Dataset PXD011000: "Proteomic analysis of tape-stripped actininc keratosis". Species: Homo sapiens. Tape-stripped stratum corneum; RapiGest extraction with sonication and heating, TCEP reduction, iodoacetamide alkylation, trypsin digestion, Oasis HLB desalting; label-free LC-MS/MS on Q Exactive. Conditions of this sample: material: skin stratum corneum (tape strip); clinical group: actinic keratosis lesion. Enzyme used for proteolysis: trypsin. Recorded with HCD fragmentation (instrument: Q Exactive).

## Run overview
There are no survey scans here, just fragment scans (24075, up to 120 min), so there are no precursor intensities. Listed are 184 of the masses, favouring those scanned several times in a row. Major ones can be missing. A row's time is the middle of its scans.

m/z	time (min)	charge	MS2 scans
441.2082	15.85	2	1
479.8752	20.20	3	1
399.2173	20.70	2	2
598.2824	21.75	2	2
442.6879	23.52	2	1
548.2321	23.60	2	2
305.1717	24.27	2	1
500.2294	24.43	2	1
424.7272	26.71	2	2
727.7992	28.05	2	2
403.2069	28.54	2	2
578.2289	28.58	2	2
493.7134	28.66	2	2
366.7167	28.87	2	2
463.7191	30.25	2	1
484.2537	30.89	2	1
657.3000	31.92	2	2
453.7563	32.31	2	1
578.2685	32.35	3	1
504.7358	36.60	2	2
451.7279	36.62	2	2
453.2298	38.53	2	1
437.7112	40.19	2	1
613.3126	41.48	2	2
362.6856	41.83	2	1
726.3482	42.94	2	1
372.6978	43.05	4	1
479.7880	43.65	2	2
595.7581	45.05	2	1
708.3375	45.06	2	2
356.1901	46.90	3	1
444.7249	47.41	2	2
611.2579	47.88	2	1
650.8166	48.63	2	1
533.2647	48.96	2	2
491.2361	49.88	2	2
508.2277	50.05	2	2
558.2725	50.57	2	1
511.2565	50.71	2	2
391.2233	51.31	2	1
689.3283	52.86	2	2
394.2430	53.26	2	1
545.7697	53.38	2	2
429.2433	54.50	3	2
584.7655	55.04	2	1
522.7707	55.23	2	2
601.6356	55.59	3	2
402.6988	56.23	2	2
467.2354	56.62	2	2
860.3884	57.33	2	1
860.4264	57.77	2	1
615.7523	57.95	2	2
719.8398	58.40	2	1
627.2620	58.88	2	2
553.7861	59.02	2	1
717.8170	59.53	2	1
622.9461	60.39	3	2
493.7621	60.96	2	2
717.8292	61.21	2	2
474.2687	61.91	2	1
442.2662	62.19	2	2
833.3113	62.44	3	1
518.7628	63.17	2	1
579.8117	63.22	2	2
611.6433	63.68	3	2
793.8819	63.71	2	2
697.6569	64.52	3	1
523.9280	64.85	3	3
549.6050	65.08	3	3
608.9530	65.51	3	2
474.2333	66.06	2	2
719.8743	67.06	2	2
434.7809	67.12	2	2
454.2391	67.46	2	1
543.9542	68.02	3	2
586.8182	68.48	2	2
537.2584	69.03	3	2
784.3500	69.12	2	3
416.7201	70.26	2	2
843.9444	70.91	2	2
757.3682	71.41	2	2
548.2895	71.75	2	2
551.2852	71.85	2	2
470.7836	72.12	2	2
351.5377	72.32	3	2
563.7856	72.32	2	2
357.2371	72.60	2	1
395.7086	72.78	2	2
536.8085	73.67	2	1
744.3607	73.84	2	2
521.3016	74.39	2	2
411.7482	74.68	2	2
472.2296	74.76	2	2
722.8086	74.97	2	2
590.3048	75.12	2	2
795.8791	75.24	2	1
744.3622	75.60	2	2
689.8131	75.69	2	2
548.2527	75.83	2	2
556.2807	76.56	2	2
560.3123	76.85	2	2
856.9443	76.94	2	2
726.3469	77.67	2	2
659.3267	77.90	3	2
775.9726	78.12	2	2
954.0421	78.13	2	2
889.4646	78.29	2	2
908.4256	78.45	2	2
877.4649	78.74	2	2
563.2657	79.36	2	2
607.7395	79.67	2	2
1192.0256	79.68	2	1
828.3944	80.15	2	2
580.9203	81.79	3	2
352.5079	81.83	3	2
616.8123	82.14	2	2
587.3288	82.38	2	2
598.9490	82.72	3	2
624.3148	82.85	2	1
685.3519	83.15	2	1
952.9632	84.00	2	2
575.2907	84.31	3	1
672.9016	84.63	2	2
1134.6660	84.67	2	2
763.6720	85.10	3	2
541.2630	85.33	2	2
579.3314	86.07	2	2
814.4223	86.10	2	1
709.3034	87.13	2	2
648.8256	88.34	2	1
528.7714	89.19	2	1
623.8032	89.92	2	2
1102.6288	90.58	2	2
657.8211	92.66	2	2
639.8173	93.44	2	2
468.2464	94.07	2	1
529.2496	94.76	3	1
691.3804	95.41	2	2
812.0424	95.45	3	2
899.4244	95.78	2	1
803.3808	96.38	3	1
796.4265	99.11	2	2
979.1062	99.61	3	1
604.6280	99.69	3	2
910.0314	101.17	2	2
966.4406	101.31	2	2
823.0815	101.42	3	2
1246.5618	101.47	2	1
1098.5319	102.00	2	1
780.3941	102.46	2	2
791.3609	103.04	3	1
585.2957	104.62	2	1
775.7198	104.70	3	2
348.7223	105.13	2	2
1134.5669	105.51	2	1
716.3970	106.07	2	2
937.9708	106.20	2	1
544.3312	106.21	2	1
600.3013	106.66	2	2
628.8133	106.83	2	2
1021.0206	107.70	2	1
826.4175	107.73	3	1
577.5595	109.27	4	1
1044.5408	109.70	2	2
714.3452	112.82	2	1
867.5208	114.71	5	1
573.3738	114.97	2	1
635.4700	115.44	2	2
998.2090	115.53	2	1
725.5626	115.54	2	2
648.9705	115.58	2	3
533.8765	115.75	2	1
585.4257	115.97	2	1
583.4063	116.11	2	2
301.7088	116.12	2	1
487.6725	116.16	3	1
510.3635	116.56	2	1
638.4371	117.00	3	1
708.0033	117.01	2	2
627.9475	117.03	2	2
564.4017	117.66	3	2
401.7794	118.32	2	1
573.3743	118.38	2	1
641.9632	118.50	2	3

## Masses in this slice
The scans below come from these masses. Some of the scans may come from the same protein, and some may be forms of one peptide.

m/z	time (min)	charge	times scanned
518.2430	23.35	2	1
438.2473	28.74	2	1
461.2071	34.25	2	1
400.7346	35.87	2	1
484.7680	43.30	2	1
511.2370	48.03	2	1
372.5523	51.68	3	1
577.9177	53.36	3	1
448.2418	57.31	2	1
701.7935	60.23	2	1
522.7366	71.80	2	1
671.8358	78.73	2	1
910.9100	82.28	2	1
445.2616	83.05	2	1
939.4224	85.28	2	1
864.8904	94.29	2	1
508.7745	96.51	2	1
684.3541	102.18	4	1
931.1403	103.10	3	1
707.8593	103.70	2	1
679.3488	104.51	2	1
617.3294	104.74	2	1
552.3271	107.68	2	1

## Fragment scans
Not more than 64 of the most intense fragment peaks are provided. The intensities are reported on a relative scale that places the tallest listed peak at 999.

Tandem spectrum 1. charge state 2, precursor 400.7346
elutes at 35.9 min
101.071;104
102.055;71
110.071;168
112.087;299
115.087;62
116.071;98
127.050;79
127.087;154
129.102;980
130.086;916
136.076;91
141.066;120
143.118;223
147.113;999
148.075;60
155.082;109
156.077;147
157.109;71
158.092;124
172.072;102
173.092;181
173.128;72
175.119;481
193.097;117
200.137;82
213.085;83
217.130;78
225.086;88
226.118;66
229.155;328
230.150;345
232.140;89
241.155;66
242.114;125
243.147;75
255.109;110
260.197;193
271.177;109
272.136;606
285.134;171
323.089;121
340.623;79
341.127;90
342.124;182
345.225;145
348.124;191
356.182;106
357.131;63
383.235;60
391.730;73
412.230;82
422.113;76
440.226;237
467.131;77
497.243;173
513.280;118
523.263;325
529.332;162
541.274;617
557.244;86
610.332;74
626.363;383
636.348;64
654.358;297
Rank 1: RDPATLK - 95%
Assigned peaks:
112.087,Imm-R-NH3
129.102,y1-H2O
130.086,y1-NH3
147.113,y1
155.082,int(AT-H2O)
173.092,int(AT)
213.085,int(DP)
255.109,b2-NH3
260.197,y2
272.136,b2
391.730,parent-H2O^2
412.230,a4
440.226,b4
513.280,a5
523.263,b5-H2O
529.332,y5
541.274,b5
626.363,a6
636.348,b6-H2O
654.358,b6

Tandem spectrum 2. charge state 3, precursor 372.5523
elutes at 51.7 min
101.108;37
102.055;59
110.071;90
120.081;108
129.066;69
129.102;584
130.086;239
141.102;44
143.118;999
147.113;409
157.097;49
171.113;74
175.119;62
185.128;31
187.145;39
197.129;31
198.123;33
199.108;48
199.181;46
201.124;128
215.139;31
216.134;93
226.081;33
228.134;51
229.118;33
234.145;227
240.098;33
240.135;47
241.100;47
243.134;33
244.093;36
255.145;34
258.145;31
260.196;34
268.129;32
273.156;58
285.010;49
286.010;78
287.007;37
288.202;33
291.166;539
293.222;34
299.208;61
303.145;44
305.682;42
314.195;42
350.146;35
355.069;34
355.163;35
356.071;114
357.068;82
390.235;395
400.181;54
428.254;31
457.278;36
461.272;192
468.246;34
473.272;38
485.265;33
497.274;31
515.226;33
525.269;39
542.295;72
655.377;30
Rank 1: [Carbamidomethyl]-IKENLAVGSK - 90%
Assigned peaks:
101.108,Imm-K
102.055,Imm-E
129.102,y1-H2O
130.086,y1-NH3
141.102,b2-H2O^2
143.118,a1
147.113,y1
157.097,int(VG)
171.113,b1
185.128,int(LA)
216.134,y2-H2O
226.081,int(EN-H2O)
228.134,int(NL)
234.145,y2
240.135,int(KE-H2O)
244.093,int(EN)
258.145,int(KE)
273.156,y3-H2O
291.166,y3
299.208,b2
390.235,y4
428.254,b3
461.272,y5
473.272,y9^2
525.269,b4-NH3
542.295,b4
655.377,b5

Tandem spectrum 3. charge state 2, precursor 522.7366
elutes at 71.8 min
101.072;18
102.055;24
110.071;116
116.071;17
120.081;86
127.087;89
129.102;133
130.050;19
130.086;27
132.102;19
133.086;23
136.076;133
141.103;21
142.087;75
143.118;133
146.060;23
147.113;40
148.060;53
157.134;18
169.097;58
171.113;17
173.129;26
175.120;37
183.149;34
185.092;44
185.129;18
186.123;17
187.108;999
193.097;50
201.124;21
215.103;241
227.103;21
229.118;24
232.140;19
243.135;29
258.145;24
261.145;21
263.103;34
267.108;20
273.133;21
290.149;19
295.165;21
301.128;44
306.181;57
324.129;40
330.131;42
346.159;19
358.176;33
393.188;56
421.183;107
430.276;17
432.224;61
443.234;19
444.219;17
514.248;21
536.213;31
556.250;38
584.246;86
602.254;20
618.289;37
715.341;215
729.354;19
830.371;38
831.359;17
Rank 1: DVDPGEHYI - 99%
Assigned peaks:
102.055,Imm-E
110.071,Imm-H
132.102,y1
136.076,Imm-Y
187.108,a2
215.103,b2
267.108,int(EH)
273.133,int(HY-CO)
295.165,y2
301.128,int(HY)
324.129,int(GEH)
330.131,b3
358.176,y6^2
421.183,int(PGEH)
432.224,y3
584.246,int(PGEHY)
618.289,y5
715.341,y6
830.371,y7

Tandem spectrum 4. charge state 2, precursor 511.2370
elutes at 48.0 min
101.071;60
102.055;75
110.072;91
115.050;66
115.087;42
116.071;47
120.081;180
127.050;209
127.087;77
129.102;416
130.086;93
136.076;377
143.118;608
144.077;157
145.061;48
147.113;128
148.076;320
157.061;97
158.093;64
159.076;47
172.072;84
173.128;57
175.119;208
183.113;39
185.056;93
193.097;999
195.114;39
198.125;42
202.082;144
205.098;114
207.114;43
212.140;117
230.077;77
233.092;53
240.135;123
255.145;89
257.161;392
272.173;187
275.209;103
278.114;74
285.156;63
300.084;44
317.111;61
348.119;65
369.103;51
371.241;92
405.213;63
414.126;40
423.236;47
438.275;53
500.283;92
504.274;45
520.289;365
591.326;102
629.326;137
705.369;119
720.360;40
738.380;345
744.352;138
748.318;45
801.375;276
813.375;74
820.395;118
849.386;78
Rank 1: SNDNAPTFR - 99%
Assigned peaks:
120.081,Imm-F
158.093,y1-NH3
175.119,y1
185.056,b2-NH3
202.082,b2
300.084,b3-NH3
317.111,b3
414.126,b4-NH3
423.236,y3
520.289,y4
591.326,y5
705.369,y6
820.395,y7

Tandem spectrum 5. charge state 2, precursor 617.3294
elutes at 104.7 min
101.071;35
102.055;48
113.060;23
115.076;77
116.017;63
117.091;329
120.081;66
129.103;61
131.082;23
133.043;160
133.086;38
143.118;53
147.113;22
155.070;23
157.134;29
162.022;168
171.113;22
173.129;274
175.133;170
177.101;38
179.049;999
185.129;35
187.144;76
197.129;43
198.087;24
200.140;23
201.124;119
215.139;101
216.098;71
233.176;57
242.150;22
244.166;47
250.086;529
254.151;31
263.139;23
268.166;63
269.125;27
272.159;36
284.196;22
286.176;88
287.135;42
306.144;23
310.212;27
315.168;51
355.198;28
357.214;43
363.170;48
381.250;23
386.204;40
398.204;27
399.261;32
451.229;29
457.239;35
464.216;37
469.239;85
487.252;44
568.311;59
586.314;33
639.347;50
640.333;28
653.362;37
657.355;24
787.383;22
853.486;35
Rank 1: TVNTAVAITLAC[Carbamidomethyl] - 99%
Assigned peaks:
133.043,Imm-C(cam)
143.118,int(AV-CO)
157.134,int(AI-CO)
171.113,int(AV)
173.129,a2
179.049,y1
185.129,int(AI)
187.144,int(IT-CO)
197.129,int(IT-H2O)
198.087,int(NT-H2O)
201.124,b2
215.139,int(IT)
216.098,int(NT)
242.150,int(AVA)
250.086,y2
254.151,int(TAV-H2O)
268.166,int(AIT-H2O)
269.125,int(NTA-H2O)
272.159,int(TAV)
284.196,int(VAI)
286.176,int(AIT)
287.135,int(NTA)
315.168,b3
363.170,y3
386.204,int(VNTA)
398.204,b4-H2O
399.261,int(AITL)
464.216,y4
469.239,b5-H2O
487.252,b5
568.311,b6-H2O
639.347,b7-H2O
640.333,b7-NH3
657.355,b7
853.486,b9-H2O

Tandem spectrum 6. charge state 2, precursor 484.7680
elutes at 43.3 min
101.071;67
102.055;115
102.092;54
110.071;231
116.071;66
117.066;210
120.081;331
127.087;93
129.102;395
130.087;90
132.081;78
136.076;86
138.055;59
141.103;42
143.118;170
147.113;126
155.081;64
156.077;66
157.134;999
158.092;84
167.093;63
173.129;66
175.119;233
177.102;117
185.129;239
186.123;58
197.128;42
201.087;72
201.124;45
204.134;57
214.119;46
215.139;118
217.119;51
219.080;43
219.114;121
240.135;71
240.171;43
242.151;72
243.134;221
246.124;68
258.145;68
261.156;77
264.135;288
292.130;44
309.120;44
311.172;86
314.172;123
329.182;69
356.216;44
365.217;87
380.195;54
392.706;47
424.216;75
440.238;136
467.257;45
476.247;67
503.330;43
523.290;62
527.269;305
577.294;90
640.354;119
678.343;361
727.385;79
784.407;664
Rank 1: AIGSISGHAR - 99%
Assigned peaks:
110.071,Imm-H
157.134,a2
158.092,y1-NH3
173.129,int(SI-CO)
175.119,y1
185.129,b2
201.124,int(SI)
240.135,int(IGS-H2O)
242.151,b3
258.145,int(IGS)
264.135,y5^2
311.172,b4-H2O
329.182,b4
392.706,y8^2
440.238,y4
527.269,y5
640.354,y6
727.385,y7
784.407,y8

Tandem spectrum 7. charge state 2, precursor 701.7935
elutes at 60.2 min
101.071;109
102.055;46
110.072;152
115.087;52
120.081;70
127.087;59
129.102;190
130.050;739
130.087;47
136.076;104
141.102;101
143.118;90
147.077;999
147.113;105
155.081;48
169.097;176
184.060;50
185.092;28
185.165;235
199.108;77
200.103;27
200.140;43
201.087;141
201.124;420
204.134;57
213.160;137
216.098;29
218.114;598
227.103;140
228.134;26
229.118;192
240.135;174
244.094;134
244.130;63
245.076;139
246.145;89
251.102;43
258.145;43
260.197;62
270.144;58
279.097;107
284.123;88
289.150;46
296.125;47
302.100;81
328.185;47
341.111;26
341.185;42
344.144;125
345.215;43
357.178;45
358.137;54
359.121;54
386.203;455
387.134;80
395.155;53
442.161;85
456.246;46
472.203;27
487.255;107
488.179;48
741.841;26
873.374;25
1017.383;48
Rank 1: DLDEGPEC[Carbamidomethyl]TPAAQ - 99%
Assigned peaks:
101.071,Imm-Q
102.055,Imm-E
127.087,int(GP-CO)
130.050,y1-NH3
141.102,int(PA-CO)
147.077,y1
155.081,int(GP)
169.097,int(PA)
199.108,int(TP)
200.103,y2-H2O
201.087,y2-NH3
201.124,a2
218.114,y2
227.103,int(PE)
229.118,b2
240.135,int(PAA)
245.076,int(DE)
270.144,int(TPA)
284.123,int(EGP)
289.150,y3
302.100,int(DEG)
344.144,b3
386.203,y4
387.134,int(PEC[Carbamidomethyl])
487.255,y5
488.179,int(PEC[Carbamidomethyl]T)
873.374,y8
1017.383,b9

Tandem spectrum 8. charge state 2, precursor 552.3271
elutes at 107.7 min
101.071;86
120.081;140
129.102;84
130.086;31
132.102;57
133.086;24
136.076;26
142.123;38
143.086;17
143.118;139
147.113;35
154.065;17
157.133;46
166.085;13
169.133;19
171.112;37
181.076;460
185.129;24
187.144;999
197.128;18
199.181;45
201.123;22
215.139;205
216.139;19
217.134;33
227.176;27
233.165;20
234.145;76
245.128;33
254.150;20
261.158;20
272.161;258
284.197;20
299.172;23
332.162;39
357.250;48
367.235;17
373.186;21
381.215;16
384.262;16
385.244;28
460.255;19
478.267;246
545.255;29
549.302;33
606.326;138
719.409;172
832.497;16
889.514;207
Rank 1: TIGIIGAPFSK - 99%
Assigned peaks:
120.081,Imm-F
129.102,y1-H2O
130.086,y1-NH3
143.118,int(IG-CO)
147.113,y1
171.112,int(IG)
187.144,a2
197.128,b2-H2O
199.181,int(II-CO)
215.139,b2
217.134,int(PF-CO)
227.176,int(II)
234.145,y2
245.128,int(PF)
254.150,b3-H2O
272.161,b3
284.197,int(IGI)
332.162,int(PFS)
357.250,a4
367.235,b4-H2O
373.186,int(GAPF)
381.215,y3
385.244,b4
460.255,y4-H2O
478.267,y4
549.302,y5
606.326,y6
719.409,y7
832.497,y8
889.514,y9

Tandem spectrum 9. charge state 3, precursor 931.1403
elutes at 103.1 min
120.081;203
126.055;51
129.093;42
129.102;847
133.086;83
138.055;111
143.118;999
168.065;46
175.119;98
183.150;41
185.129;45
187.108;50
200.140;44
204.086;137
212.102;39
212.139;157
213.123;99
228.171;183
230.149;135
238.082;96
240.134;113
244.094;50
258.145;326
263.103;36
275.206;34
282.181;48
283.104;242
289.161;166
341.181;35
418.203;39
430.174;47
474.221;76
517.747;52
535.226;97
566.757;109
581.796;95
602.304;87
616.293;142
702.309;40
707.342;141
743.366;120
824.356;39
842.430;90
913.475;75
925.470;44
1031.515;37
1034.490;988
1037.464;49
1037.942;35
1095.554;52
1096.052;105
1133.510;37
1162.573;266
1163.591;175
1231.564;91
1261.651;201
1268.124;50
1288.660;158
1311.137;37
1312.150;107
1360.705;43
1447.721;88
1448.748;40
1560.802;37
Rank 1: [Carbamidomethyl]-ISTDKETNEGVLSVVKPLNYEENR - 85%
Assigned peaks:
143.118,a1
175.119,y1
187.108,int(SV)
228.171,int(VK)
230.149,a2
240.134,b2-H2O
244.094,int(NE)
258.145,b2
289.161,y2
341.181,b3-H2O
418.203,y3
474.221,b4
517.747,y8^2
566.757,b10^2
581.796,y9^2
602.304,b5
616.293,b11^2
707.342,b13-H2O^2
824.356,y6
925.470,parent-NH3^3
1034.490,y8
1095.554,y19^2
1096.052,y19^2 iso1
1162.573,y9
1231.564,b11
1261.651,y10
1311.137,y23^2
1360.705,y11

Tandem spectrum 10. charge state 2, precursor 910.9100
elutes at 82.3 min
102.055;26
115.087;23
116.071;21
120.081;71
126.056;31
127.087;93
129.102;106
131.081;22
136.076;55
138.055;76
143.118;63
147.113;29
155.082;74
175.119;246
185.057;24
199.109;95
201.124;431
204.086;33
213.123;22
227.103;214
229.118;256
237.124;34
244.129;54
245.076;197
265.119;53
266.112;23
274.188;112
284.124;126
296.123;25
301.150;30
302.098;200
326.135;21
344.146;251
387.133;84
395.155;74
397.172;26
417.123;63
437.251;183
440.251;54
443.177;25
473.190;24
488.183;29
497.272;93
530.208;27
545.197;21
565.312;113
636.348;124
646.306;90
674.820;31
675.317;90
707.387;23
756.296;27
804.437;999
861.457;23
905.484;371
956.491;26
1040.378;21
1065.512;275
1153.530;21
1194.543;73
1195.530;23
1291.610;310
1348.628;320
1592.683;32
Relative to scan 7, the neutral mass is about 418.23 Da heavier. The peaks in common include that scan's b2 and b3. Moved by the same mass: scan 7's y1 to 565.312 (y4 here), y2 to 636.348 (y5 here), y3 to 707.387 (y6 here), y4 to 804.437 (y7 here), y5 to 905.484 (y8 here).
Rank 1: DLDEGPEC[Carbamidomethyl]TPAAQYVR - 99%
Assigned peaks:
102.055,Imm-E
127.087,int(GP-CO)
136.076,Imm-Y
155.082,int(GP)
175.119,y1
199.109,int(TP)
201.124,a2
227.103,int(PE)
229.118,b2
245.076,int(DE)
266.112,int(EGP-H2O)
274.188,y2
284.124,int(EGP)
302.098,int(DEG)
326.135,b3-H2O
344.146,b3
387.133,int(PEC[Carbamidomethyl])
437.251,y3
473.190,b4
488.183,int(PEC[Carbamidomethyl]T)
530.208,b5
565.312,y4
636.348,y5
646.306,y11^2
674.820,y12^2
707.387,y6
756.296,b7
804.437,y7
905.484,y8
1065.512,y9
1194.543,y10
1291.610,y11
1348.628,y12
1592.683,y14

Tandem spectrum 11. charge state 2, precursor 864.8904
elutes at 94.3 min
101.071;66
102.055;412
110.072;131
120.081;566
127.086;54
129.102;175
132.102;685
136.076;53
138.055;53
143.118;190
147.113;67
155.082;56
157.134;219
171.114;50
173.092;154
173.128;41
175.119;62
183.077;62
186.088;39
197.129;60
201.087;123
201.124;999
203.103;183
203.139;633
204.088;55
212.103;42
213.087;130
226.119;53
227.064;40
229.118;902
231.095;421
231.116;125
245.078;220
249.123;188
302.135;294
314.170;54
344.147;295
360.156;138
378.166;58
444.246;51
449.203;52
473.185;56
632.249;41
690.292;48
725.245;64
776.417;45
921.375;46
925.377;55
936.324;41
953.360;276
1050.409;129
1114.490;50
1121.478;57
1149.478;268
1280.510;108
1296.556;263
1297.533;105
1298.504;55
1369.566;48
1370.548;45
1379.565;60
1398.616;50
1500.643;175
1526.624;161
Rank 1: VEDENDNHPVFTEAI - 99%
Assigned peaks:
102.055,Imm-E
110.072,Imm-H
120.081,Imm-F
132.102,y1
173.092,int(EA-CO)
183.077,int(EA-H2O)
197.129,int(PV)
201.087,int(EA)
201.124,a2
203.139,y2
227.064,int(ED-H2O)
229.118,b2
245.078,int(ED)
249.123,int(FT)
302.135,int(TEA)
314.170,y3-H2O
344.147,b3
360.156,int(FTE-H2O)
378.166,int(FTE)
449.203,int(FTEA)
473.185,b4
690.292,b12-H2O^2
776.417,y7
936.324,b8-NH3
953.360,b8
1050.409,b9
1121.478,a10
1149.478,b10
1296.556,b11
1379.565,b12-H2O
1500.643,y13
1526.624,b13

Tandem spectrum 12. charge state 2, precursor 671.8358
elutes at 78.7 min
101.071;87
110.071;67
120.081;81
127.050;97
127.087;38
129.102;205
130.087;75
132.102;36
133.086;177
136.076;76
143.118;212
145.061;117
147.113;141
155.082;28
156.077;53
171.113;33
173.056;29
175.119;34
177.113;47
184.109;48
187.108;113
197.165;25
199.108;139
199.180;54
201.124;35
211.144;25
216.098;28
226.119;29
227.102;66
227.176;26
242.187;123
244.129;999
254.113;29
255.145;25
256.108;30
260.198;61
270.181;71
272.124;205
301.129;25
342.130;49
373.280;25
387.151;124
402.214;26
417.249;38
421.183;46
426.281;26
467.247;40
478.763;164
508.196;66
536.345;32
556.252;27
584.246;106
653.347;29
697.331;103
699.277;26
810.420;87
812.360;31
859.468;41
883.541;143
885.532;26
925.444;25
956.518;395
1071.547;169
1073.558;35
Rank 1: [Carbamidomethyl]-DVDPGEHYILK - 85% or D[Carbamidomethyl]VDPGEHYILK - 5%
Assigned peaks under the best match:
110.071,Imm-H
127.087,int(PG-CO)
129.102,y1-H2O
130.087,y1-NH3
136.076,Imm-Y
145.061,a1
147.113,y1
155.082,int(PG)
173.056,b1
199.180,int(IL-CO)
227.176,int(IL)
242.187,y2-H2O
244.129,a2
254.113,b2-H2O
260.198,y2
272.124,b2
301.129,int(HY)
373.280,y3
387.151,b3
421.183,int(PGEH)
478.763,y8^2
536.345,y4
584.246,int(PGEHY)
697.331,int(PGEHYI)
859.468,y7
956.518,y8
1071.547,y9

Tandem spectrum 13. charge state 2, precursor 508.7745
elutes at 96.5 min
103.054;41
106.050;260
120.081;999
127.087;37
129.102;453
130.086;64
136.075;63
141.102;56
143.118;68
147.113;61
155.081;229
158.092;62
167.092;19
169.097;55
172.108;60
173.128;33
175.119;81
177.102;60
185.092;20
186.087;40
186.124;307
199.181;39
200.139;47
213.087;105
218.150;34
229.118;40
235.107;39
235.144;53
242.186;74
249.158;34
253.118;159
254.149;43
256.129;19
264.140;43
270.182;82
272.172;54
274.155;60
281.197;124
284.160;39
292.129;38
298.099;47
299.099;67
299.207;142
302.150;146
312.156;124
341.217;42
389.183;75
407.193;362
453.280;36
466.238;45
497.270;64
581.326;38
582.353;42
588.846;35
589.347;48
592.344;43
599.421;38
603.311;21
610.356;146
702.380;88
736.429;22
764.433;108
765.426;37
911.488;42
Rank 1: GKIPDVPGFS - 99%
Assigned peaks:
106.050,y1
120.081,Imm-F
127.087,int(PG-CO)
155.081,int(PG)
169.097,b2-NH3
185.092,int(PD-CO)
186.124,b2
213.087,int(PD)
235.107,y2-H2O
242.186,int(KI)
253.118,y2
254.149,int(VPG)
281.197,b3-H2O
292.129,y3-H2O
299.207,b3
302.150,int(PGF)
312.156,int(PDV)
389.183,y4-H2O
407.193,y4
592.344,b6-H2O
610.356,b6
764.433,b8

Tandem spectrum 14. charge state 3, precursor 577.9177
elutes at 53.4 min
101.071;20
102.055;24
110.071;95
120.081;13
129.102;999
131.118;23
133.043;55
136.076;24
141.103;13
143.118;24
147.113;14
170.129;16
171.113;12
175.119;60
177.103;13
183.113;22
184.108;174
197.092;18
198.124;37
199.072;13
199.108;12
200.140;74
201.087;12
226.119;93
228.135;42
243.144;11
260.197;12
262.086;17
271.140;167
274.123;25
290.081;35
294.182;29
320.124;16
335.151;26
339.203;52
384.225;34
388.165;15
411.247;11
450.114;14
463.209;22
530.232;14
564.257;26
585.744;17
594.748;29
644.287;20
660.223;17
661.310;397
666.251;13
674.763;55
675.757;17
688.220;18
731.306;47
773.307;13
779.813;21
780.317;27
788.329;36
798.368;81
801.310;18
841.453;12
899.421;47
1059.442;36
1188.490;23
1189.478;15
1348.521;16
Rank 1: [Carbamidomethyl]-VNLC[Carbamidomethyl]EC[Carbamidomethyl]THPTQC[Carbamidomethyl]R - 85%
Assigned peaks:
101.071,Imm-Q
102.055,Imm-E
110.071,Imm-H
129.102,a1
133.043,Imm-C(cam)
171.113,int(PT-CO)
175.119,y1
199.108,int(PT)
200.140,int(NL-CO)
228.135,int(NL)
243.144,a2
262.086,int(C[Carbamidomethyl]T)
271.140,b2
274.123,int(LC[Carbamidomethyl])
290.081,int(C[Carbamidomethyl]E)
335.151,y2
384.225,b3
388.165,int(NLC[Carbamidomethyl])
450.114,int(C[Carbamidomethyl]EC[Carbamidomethyl])
463.209,y3
530.232,y8^2
564.257,y4
585.744,y9-H2O^2
594.748,y9^2
644.287,y5-NH3
661.310,y5
666.251,y10-NH3^2
674.763,y10^2
731.306,y11^2
779.813,y12-NH3^2
780.317,y12-NH3^2 iso1
788.329,y12^2
798.368,y6
899.421,y7
1059.442,y8
1188.490,y9
1348.521,y10

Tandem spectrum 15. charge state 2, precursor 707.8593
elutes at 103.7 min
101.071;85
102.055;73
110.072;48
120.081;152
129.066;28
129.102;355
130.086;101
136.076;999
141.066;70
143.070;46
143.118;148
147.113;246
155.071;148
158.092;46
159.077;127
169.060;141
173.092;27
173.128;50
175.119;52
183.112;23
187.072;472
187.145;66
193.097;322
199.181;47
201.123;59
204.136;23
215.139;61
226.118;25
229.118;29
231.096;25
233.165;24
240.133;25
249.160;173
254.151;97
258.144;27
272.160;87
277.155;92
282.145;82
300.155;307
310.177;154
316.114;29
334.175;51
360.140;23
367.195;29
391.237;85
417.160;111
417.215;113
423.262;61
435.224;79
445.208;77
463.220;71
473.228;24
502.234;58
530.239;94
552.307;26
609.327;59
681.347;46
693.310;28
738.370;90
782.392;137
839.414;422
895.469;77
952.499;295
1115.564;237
Rank 1: EGLYITEE[Carbamidomethyl]IYK - 60% or EGLYITE[Carbamidomethyl]EIYK - 15%
Assigned peaks under the best match:
102.055,a1
129.102,y1-H2O
130.086,y1-NH3
136.076,Imm-Y
147.113,y1
159.077,a2
169.060,b2-H2O
187.072,b2
187.145,int(IT-CO)
215.139,int(IT)
231.096,int(TE)
249.160,int(LY-CO)
272.160,a3
277.155,int(LY)
282.145,b3-H2O
300.155,b3
310.177,y2
316.114,int(EE[Carbamidomethyl])
334.175,int(GLY)
417.160,int(TEE[Carbamidomethyl])
423.262,y3
435.224,a4
445.208,b4-H2O
463.220,b4
609.327,y4
738.370,y5
839.414,y6
952.499,y7
1115.564,y8

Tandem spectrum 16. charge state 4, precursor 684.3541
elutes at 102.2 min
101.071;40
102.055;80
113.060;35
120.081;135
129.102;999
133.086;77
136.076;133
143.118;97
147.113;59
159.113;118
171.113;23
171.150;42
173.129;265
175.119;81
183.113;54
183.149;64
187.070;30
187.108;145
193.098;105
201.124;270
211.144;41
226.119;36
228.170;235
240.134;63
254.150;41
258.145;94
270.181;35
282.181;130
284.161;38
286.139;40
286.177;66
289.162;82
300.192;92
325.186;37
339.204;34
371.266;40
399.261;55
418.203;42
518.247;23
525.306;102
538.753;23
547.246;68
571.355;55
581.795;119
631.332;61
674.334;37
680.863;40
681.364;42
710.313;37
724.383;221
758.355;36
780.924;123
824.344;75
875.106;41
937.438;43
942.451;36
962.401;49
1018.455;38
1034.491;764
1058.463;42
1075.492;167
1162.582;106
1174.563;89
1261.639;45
Against scan 9, the neutral mass is about 57.01 Da lighter. Recurring here: that scan's y1, y2, y3, y6, y8, y9, y9^2 and y10. Shifted by that mass: that scan's b11 to 1174.563.
Rank 1: ISTDKETNEGVLSVVKPLNYEENR - 99%
Assigned peaks:
102.055,Imm-E
136.076,Imm-Y
159.113,int(SV-CO)
173.129,a2
175.119,y1
183.113,b2-H2O
183.149,int(PL-CO)
187.070,int(EG)
187.108,int(SV)
201.124,b2
211.144,int(PL)
228.170,int(VK)
240.134,int(KE-H2O)
258.145,int(KE)
270.181,int(GVL)
282.181,int(VLS-H2O)
284.161,b3-H2O
286.139,int(EGV)
286.177,int(SVV)
289.162,y2
300.192,int(VLS)
325.186,int(PLN)
399.261,int(VLSV)
418.203,y3
547.246,y4
581.795,y9^2
631.332,y10^2
674.334,b6
680.863,y11^2
681.364,y11^2 iso1
710.313,y5
724.383,y12^2
758.355,b7-NH3
780.924,y13^2
824.344,y6
937.438,y7
1018.455,b9
1034.491,y8
1058.463,b10-NH3
1075.492,b10
1162.582,y9
1174.563,b11
1261.639,y10

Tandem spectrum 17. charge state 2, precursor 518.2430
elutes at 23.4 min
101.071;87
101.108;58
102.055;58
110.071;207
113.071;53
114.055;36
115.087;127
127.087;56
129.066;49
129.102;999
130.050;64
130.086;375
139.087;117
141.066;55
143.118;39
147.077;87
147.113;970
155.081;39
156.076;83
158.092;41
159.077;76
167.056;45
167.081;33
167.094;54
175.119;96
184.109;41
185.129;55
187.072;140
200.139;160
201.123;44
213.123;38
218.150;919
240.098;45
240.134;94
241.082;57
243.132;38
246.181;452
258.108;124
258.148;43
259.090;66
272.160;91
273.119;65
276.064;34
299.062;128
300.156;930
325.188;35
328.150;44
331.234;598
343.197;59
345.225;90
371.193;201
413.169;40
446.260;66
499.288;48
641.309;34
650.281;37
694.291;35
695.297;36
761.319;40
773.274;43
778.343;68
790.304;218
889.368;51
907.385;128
Rank 1: KEQEC[Carbamidomethyl]DVK - 98%
Assigned peaks:
101.071,Imm-Q
101.108,a1
102.055,Imm-E
129.102,y1-H2O
130.086,y1-NH3
147.113,y1
240.134,b2-H2O
246.181,y2
258.148,b2
343.197,y3-H2O
650.281,y5
761.319,y6-NH3
773.274,b6-NH3
778.343,y6
790.304,b6
889.368,b7
907.385,y7

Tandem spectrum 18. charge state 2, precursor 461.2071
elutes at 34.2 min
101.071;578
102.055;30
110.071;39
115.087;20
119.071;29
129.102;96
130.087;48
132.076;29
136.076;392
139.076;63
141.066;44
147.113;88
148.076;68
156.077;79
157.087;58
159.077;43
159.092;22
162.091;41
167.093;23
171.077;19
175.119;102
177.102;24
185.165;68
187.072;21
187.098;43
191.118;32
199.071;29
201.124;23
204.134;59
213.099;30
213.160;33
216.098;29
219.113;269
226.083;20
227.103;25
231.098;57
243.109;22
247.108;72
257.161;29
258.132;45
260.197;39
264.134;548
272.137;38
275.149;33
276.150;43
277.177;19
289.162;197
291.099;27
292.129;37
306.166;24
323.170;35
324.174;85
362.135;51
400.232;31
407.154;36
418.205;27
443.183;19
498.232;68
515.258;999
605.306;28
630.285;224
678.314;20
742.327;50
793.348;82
Rank 1: [Carbamidomethyl]-AYDPENR - 90%
Assigned peaks:
101.071,a1
102.055,Imm-E
136.076,Imm-Y
175.119,y1
227.103,int(PE)
258.132,y4^2
264.134,a2
272.137,y2-NH3
289.162,y2
292.129,b2
407.154,b3
418.205,y3
498.232,y4-NH3
515.258,y4
630.285,y5
793.348,y6

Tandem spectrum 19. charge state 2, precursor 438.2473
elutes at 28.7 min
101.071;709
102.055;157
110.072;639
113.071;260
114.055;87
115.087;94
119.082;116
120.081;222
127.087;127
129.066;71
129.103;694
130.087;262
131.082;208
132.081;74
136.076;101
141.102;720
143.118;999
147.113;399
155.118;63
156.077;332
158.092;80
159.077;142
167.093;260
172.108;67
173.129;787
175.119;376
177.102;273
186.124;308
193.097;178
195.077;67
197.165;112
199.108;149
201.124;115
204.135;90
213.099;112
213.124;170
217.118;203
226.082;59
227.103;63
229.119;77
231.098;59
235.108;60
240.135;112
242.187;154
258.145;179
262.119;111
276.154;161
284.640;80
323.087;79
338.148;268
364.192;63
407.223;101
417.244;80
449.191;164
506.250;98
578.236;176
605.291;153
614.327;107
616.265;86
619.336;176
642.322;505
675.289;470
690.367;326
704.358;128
Rank 1: [Carbamidomethyl]-KALTEEK - 40%
Assigned peaks:
102.055,Imm-E
129.103,y1-H2O
130.087,y1-NH3
147.113,y1
186.124,b1
240.135,b2-NH3
258.145,y2-H2O
276.154,y2
506.250,y4
619.336,y5
690.367,y6

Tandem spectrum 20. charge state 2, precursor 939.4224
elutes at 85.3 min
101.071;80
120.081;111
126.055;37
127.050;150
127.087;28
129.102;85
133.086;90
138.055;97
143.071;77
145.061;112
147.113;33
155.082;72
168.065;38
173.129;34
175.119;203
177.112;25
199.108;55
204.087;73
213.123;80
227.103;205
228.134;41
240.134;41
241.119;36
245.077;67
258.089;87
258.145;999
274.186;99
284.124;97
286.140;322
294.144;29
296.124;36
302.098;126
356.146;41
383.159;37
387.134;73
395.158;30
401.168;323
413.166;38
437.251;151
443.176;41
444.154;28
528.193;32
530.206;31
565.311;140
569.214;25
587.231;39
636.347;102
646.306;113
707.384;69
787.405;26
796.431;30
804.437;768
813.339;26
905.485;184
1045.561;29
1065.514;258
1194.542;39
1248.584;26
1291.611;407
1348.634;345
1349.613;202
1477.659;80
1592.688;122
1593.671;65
Relative to scan 10, this peptide measures about 57.02 Da heavier. Shared peaks include that scan's y6, y7, y8, y9, y11, y11^2, y12 and y14. Shifted by that mass: scan 10's b2 to 286.140, b3 to 401.168, b4 to 530.206, b5 to 587.231.
Rank 1: [Carbamidomethyl]-DLDEGPEC[Carbamidomethyl]TPAAQYVR - 60% or D[Carbamidomethyl]LDEGPEC[Carbamidomethyl]TPAAQYVR - 10%
Assigned peaks under the best match:
101.071,Imm-Q
127.087,int(GP-CO)
145.061,a1
155.082,int(GP)
175.119,y1
199.108,int(TP)
227.103,int(PE)
240.134,int(PAA)
245.077,int(DE)
258.145,a2
274.186,y2
284.124,int(EGP)
286.140,b2
302.098,int(DEG)
383.159,b3-H2O
387.134,int(PEC[Carbamidomethyl])
401.168,b3
413.166,int(EGPE)
437.251,y3
444.154,int(GPEC[Carbamidomethyl])
530.206,b4
565.311,y4
569.214,b5-H2O
587.231,b5
636.347,y5
646.306,y11^2
707.384,y6
787.405,y7-NH3
804.437,y7
905.485,y8
1065.514,y9
1291.611,y11
1348.634,y12
1477.659,y13
1592.688,y14

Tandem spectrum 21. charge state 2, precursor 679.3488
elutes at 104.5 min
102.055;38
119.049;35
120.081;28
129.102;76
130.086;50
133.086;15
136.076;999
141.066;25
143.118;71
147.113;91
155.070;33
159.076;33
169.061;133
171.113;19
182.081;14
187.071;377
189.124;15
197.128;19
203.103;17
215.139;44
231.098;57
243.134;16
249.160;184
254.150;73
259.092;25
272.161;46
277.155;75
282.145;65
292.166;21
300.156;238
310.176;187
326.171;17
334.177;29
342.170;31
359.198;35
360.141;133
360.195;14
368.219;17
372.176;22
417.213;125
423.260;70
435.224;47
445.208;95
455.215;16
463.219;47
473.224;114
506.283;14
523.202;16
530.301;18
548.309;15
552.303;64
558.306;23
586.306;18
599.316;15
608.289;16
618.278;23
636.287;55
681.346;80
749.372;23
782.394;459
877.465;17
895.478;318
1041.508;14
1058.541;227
Rank 1: EGLYITEEIYK - 99%
Assigned peaks:
102.055,a1
129.102,y1-H2O
130.086,y1-NH3
136.076,Imm-Y
143.118,int(GL-CO)
147.113,y1
159.076,a2
169.061,b2-H2O
171.113,int(GL)
187.071,b2
197.128,int(IT-H2O)
203.103,int(TE-CO)
215.139,int(IT)
231.098,int(TE)
243.134,int(EI)
249.160,int(LY-CO)
259.092,int(EE)
272.161,a3
277.155,int(LY)
282.145,b3-H2O
292.166,y2-H2O
300.156,b3
310.176,y2
334.177,int(GLY)
360.141,int(TEE)
372.176,int(EEI)
423.260,y3
435.224,a4
445.208,b4-H2O
463.219,b4
473.224,int(ITEE)
552.303,y4
681.346,y5
782.394,y6
877.465,y7-H2O
895.478,y7
1041.508,y8-NH3
1058.541,y8

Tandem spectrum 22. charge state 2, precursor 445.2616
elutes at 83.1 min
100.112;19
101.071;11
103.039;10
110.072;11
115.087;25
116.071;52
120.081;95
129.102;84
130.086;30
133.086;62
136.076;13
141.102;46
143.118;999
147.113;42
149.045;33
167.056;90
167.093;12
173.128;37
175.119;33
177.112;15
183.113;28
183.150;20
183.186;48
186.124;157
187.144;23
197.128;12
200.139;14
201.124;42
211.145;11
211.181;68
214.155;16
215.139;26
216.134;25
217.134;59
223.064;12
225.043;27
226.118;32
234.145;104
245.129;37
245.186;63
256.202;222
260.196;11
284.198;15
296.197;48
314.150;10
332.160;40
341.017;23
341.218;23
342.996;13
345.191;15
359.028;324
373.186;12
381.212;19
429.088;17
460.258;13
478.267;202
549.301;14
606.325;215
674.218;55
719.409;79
Relative to scan 8, this peptide measures about 214.13 Da lighter. The peaks in common include scan 8's y1, y2, y3, y4, y5, y6 and y7.
Rank 1: GIIGAPFSK - 99%
Assigned peaks:
120.081,Imm-F
129.102,y1-H2O
130.086,y1-NH3
143.118,a2
147.113,y1
216.134,y2-H2O
217.134,int(PF-CO)
226.118,int(GAP)
234.145,y2
245.129,int(PF)
256.202,a3
284.198,b3
314.150,int(PFS-H2O)
332.160,int(PFS)
341.218,b4
373.186,int(GAPF)
381.212,y3
460.258,y4-H2O
478.267,y4
549.301,y5
606.325,y6
719.409,y7

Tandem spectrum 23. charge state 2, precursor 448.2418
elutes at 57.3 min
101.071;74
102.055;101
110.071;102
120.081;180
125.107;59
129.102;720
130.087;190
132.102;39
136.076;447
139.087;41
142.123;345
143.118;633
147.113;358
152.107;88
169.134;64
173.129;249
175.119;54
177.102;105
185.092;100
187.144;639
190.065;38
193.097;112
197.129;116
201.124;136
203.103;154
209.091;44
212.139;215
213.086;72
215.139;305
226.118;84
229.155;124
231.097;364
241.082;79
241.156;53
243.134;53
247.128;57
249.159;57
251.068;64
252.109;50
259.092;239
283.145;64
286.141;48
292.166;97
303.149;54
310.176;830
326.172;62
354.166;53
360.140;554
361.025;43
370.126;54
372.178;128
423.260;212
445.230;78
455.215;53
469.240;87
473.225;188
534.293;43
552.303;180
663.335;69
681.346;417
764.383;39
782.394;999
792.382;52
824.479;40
Compared with scan 21, the neutral mass is about 462.21 Da lighter. Shared peaks include scan 21's y1, y2, y3, y4, y5 and y6.
Rank 1: ITEEIYK - 99%
Assigned peaks:
102.055,Imm-E
129.102,y1-H2O
130.087,y1-NH3
136.076,Imm-Y
147.113,y1
187.144,a2
197.129,b2-H2O
203.103,int(TE-CO)
213.086,int(TE-H2O)
215.139,b2
231.097,int(TE)
241.082,int(EE-H2O)
243.134,int(EI)
259.092,int(EE)
292.166,y2-H2O
310.176,y2
326.172,b3-H2O
354.166,int(EEI-H2O)
360.140,int(TEE)
372.178,int(EEI)
423.260,y3
445.230,a4
455.215,b4-H2O
473.225,b4
534.293,y4-H2O
552.303,y4
663.335,y5-H2O
681.346,y5
764.383,y6-H2O
782.394,y6

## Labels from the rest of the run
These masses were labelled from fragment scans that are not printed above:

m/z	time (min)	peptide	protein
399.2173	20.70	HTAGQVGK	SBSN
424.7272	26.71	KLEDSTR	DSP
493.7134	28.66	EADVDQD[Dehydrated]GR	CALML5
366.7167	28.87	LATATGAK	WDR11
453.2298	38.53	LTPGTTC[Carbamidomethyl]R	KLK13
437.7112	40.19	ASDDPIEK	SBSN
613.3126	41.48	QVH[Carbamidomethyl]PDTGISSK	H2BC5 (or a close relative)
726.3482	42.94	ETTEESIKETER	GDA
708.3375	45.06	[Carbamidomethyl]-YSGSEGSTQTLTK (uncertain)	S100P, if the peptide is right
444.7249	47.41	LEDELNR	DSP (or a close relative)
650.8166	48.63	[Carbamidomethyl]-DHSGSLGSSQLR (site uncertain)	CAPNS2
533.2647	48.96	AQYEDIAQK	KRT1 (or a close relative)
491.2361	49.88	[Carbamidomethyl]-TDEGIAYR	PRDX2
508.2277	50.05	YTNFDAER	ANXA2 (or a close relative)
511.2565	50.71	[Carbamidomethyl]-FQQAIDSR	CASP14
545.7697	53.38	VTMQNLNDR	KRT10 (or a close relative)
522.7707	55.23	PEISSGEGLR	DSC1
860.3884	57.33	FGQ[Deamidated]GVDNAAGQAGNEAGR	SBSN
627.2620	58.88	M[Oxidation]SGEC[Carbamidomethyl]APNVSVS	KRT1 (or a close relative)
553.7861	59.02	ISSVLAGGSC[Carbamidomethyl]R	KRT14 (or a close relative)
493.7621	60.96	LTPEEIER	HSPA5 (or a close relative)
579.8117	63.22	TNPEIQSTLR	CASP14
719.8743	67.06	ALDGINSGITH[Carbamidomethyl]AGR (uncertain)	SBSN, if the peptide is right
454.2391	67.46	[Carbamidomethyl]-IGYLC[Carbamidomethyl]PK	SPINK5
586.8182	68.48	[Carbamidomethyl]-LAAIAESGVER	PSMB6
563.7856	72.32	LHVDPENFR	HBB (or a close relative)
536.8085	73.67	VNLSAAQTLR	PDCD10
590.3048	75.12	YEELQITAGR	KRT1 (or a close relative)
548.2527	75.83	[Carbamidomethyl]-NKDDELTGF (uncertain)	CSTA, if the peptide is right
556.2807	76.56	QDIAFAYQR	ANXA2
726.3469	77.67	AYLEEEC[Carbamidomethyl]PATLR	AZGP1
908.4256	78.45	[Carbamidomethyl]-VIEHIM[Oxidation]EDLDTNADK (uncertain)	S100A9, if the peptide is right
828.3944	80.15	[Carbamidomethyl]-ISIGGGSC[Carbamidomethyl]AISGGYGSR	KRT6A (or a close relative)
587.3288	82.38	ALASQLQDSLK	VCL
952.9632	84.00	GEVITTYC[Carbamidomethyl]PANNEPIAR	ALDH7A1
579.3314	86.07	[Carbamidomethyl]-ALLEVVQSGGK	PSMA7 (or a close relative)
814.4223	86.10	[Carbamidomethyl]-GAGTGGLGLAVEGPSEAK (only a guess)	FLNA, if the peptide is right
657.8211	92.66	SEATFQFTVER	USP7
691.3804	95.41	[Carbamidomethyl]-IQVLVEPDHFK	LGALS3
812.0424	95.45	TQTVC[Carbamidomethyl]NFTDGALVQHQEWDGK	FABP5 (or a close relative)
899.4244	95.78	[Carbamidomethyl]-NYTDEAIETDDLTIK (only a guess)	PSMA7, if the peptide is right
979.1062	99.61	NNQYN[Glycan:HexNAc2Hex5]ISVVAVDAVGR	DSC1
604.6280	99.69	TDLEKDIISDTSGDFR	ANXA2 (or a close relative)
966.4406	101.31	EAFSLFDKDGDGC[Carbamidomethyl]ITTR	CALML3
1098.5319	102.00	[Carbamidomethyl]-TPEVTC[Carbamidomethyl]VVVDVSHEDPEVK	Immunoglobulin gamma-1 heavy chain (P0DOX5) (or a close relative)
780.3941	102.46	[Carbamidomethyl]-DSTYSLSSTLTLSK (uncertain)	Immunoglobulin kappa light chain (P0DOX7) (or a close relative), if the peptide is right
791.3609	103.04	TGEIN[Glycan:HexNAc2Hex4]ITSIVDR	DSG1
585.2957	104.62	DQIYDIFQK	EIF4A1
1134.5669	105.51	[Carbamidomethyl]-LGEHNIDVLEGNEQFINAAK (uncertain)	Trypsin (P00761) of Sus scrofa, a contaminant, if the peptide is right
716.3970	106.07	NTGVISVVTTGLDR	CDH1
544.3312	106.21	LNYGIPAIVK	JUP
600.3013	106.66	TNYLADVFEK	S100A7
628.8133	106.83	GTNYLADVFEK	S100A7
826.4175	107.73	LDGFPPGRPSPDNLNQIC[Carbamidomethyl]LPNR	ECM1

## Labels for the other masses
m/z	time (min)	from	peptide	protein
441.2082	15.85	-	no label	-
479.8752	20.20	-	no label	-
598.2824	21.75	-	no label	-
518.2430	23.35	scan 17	KEQEC[Carbamidomethyl]DVK	ARG1
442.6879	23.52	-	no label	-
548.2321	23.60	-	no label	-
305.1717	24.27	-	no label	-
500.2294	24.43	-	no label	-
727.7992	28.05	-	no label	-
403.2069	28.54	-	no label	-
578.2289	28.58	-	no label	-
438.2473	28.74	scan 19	[Carbamidomethyl]-KALTEEK (only a guess)	IMPA2, if the peptide is right
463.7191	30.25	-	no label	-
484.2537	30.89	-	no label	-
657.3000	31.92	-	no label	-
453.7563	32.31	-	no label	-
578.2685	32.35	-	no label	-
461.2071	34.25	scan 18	[Carbamidomethyl]-AYDPENR	DSC3 (or a close relative)
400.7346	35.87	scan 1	RDPATLK	IMPA2
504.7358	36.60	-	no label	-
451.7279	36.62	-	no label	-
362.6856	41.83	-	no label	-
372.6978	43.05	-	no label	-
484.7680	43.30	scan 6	AIGSISGHAR	ARG1
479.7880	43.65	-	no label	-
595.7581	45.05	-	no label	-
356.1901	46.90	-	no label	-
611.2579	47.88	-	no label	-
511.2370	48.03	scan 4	SNDNAPTFR	DSC3
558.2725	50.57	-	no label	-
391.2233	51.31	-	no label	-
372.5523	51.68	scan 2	[Carbamidomethyl]-IKENLAVGSK	DSC3
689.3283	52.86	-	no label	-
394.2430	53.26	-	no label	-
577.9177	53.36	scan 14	[Carbamidomethyl]-VNLC[Carbamidomethyl]EC[Carbamidomethyl]THPTQC[Carbamidomethyl]R	DSC3
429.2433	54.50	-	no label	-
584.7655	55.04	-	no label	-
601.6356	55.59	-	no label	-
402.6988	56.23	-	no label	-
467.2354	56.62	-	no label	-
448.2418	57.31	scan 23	ITEEIYK	ARG1
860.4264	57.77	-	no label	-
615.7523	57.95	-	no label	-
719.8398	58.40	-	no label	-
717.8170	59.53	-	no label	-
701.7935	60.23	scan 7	DLDEGPEC[Carbamidomethyl]TPAAQ	DSC3
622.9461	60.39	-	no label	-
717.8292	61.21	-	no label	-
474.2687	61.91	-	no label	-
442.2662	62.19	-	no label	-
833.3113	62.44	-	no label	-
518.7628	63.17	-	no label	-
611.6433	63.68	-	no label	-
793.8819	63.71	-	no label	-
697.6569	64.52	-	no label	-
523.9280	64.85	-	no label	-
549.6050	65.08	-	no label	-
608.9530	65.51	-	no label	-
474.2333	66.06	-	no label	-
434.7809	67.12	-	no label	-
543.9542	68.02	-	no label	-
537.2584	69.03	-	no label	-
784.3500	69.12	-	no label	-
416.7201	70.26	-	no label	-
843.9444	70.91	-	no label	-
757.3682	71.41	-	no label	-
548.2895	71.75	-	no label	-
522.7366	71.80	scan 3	DVDPGEHYI	ARG1
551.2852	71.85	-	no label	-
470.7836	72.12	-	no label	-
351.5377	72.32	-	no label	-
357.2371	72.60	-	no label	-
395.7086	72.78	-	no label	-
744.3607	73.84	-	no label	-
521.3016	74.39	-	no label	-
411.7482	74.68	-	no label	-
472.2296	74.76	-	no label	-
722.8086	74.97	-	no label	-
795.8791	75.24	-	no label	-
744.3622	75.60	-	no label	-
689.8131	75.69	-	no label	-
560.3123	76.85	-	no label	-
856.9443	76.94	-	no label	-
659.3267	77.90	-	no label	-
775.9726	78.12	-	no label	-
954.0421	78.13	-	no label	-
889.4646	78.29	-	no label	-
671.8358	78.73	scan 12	[Carbamidomethyl]-DVDPGEHYILK (site uncertain)	ARG1
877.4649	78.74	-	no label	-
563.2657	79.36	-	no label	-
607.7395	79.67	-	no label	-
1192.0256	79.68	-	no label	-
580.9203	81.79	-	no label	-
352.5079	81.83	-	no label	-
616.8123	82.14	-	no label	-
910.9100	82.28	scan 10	DLDEGPEC[Carbamidomethyl]TPAAQYVR	DSC3
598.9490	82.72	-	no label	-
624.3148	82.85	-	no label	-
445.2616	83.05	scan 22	GIIGAPFSK	ARG1
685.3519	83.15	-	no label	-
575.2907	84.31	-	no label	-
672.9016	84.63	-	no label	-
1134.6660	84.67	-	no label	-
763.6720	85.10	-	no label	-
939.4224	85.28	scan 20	[Carbamidomethyl]-DLDEGPEC[Carbamidomethyl]TPAAQYVR (uncertain)	DSC3, if the peptide is right
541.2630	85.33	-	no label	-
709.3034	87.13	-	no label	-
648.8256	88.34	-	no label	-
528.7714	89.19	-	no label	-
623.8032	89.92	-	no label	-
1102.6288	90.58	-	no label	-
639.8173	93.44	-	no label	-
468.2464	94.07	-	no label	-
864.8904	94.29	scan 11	VEDENDNHPVFTEAI	DSC3
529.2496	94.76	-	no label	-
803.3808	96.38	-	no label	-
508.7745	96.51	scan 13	GKIPDVPGFS	ARG1
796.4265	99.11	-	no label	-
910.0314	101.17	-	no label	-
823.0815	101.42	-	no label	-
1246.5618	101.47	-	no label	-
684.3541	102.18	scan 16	ISTDKETNEGVLSVVKPLNYEENR	DSC3
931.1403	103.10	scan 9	[Carbamidomethyl]-ISTDKETNEGVLSVVKPLNYEENR	DSC3
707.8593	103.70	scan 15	EGLYITEE[Carbamidomethyl]IYK (uncertain)	ARG1, if the peptide is right
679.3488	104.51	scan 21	EGLYITEEIYK	ARG1
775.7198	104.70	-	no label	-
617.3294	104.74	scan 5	TVNTAVAITLAC[Carbamidomethyl]	ARG1
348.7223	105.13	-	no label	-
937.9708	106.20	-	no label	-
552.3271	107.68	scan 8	TIGIIGAPFSK	ARG1
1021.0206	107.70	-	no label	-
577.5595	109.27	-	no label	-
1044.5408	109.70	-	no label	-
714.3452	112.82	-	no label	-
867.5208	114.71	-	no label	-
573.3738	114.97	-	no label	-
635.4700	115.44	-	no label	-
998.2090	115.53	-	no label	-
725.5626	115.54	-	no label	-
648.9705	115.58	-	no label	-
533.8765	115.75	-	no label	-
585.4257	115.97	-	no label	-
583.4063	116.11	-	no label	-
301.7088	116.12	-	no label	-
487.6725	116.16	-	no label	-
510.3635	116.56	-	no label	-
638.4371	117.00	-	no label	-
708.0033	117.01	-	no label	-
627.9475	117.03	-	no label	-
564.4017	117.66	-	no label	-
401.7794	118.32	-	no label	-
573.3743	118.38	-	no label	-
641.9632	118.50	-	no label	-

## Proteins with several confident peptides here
- Scans 2, 4, 7, 9, 10, 11, 14, 16 and 18: 8 peptides of Desmocollin-3 (DSC3, Q14574). These scans cover residues 233-247, 348-356, 406-429, 464-489, 495-501 and 666-678 of its 896 residues. 1 of the peptides could also come from a close relative. Scan 20 may belong here too.
- Scans 3, 5, 6, 8, 12, 13, 17, 21, 22 and 23: 10 peptides of Arginase-1 (ARG1, P05089). These scans cover residues 7-17, 41-48, 104-113, 154-163, 181-191, 256-266 and 292-303 of its 322 residues. Scan 15 may belong here too.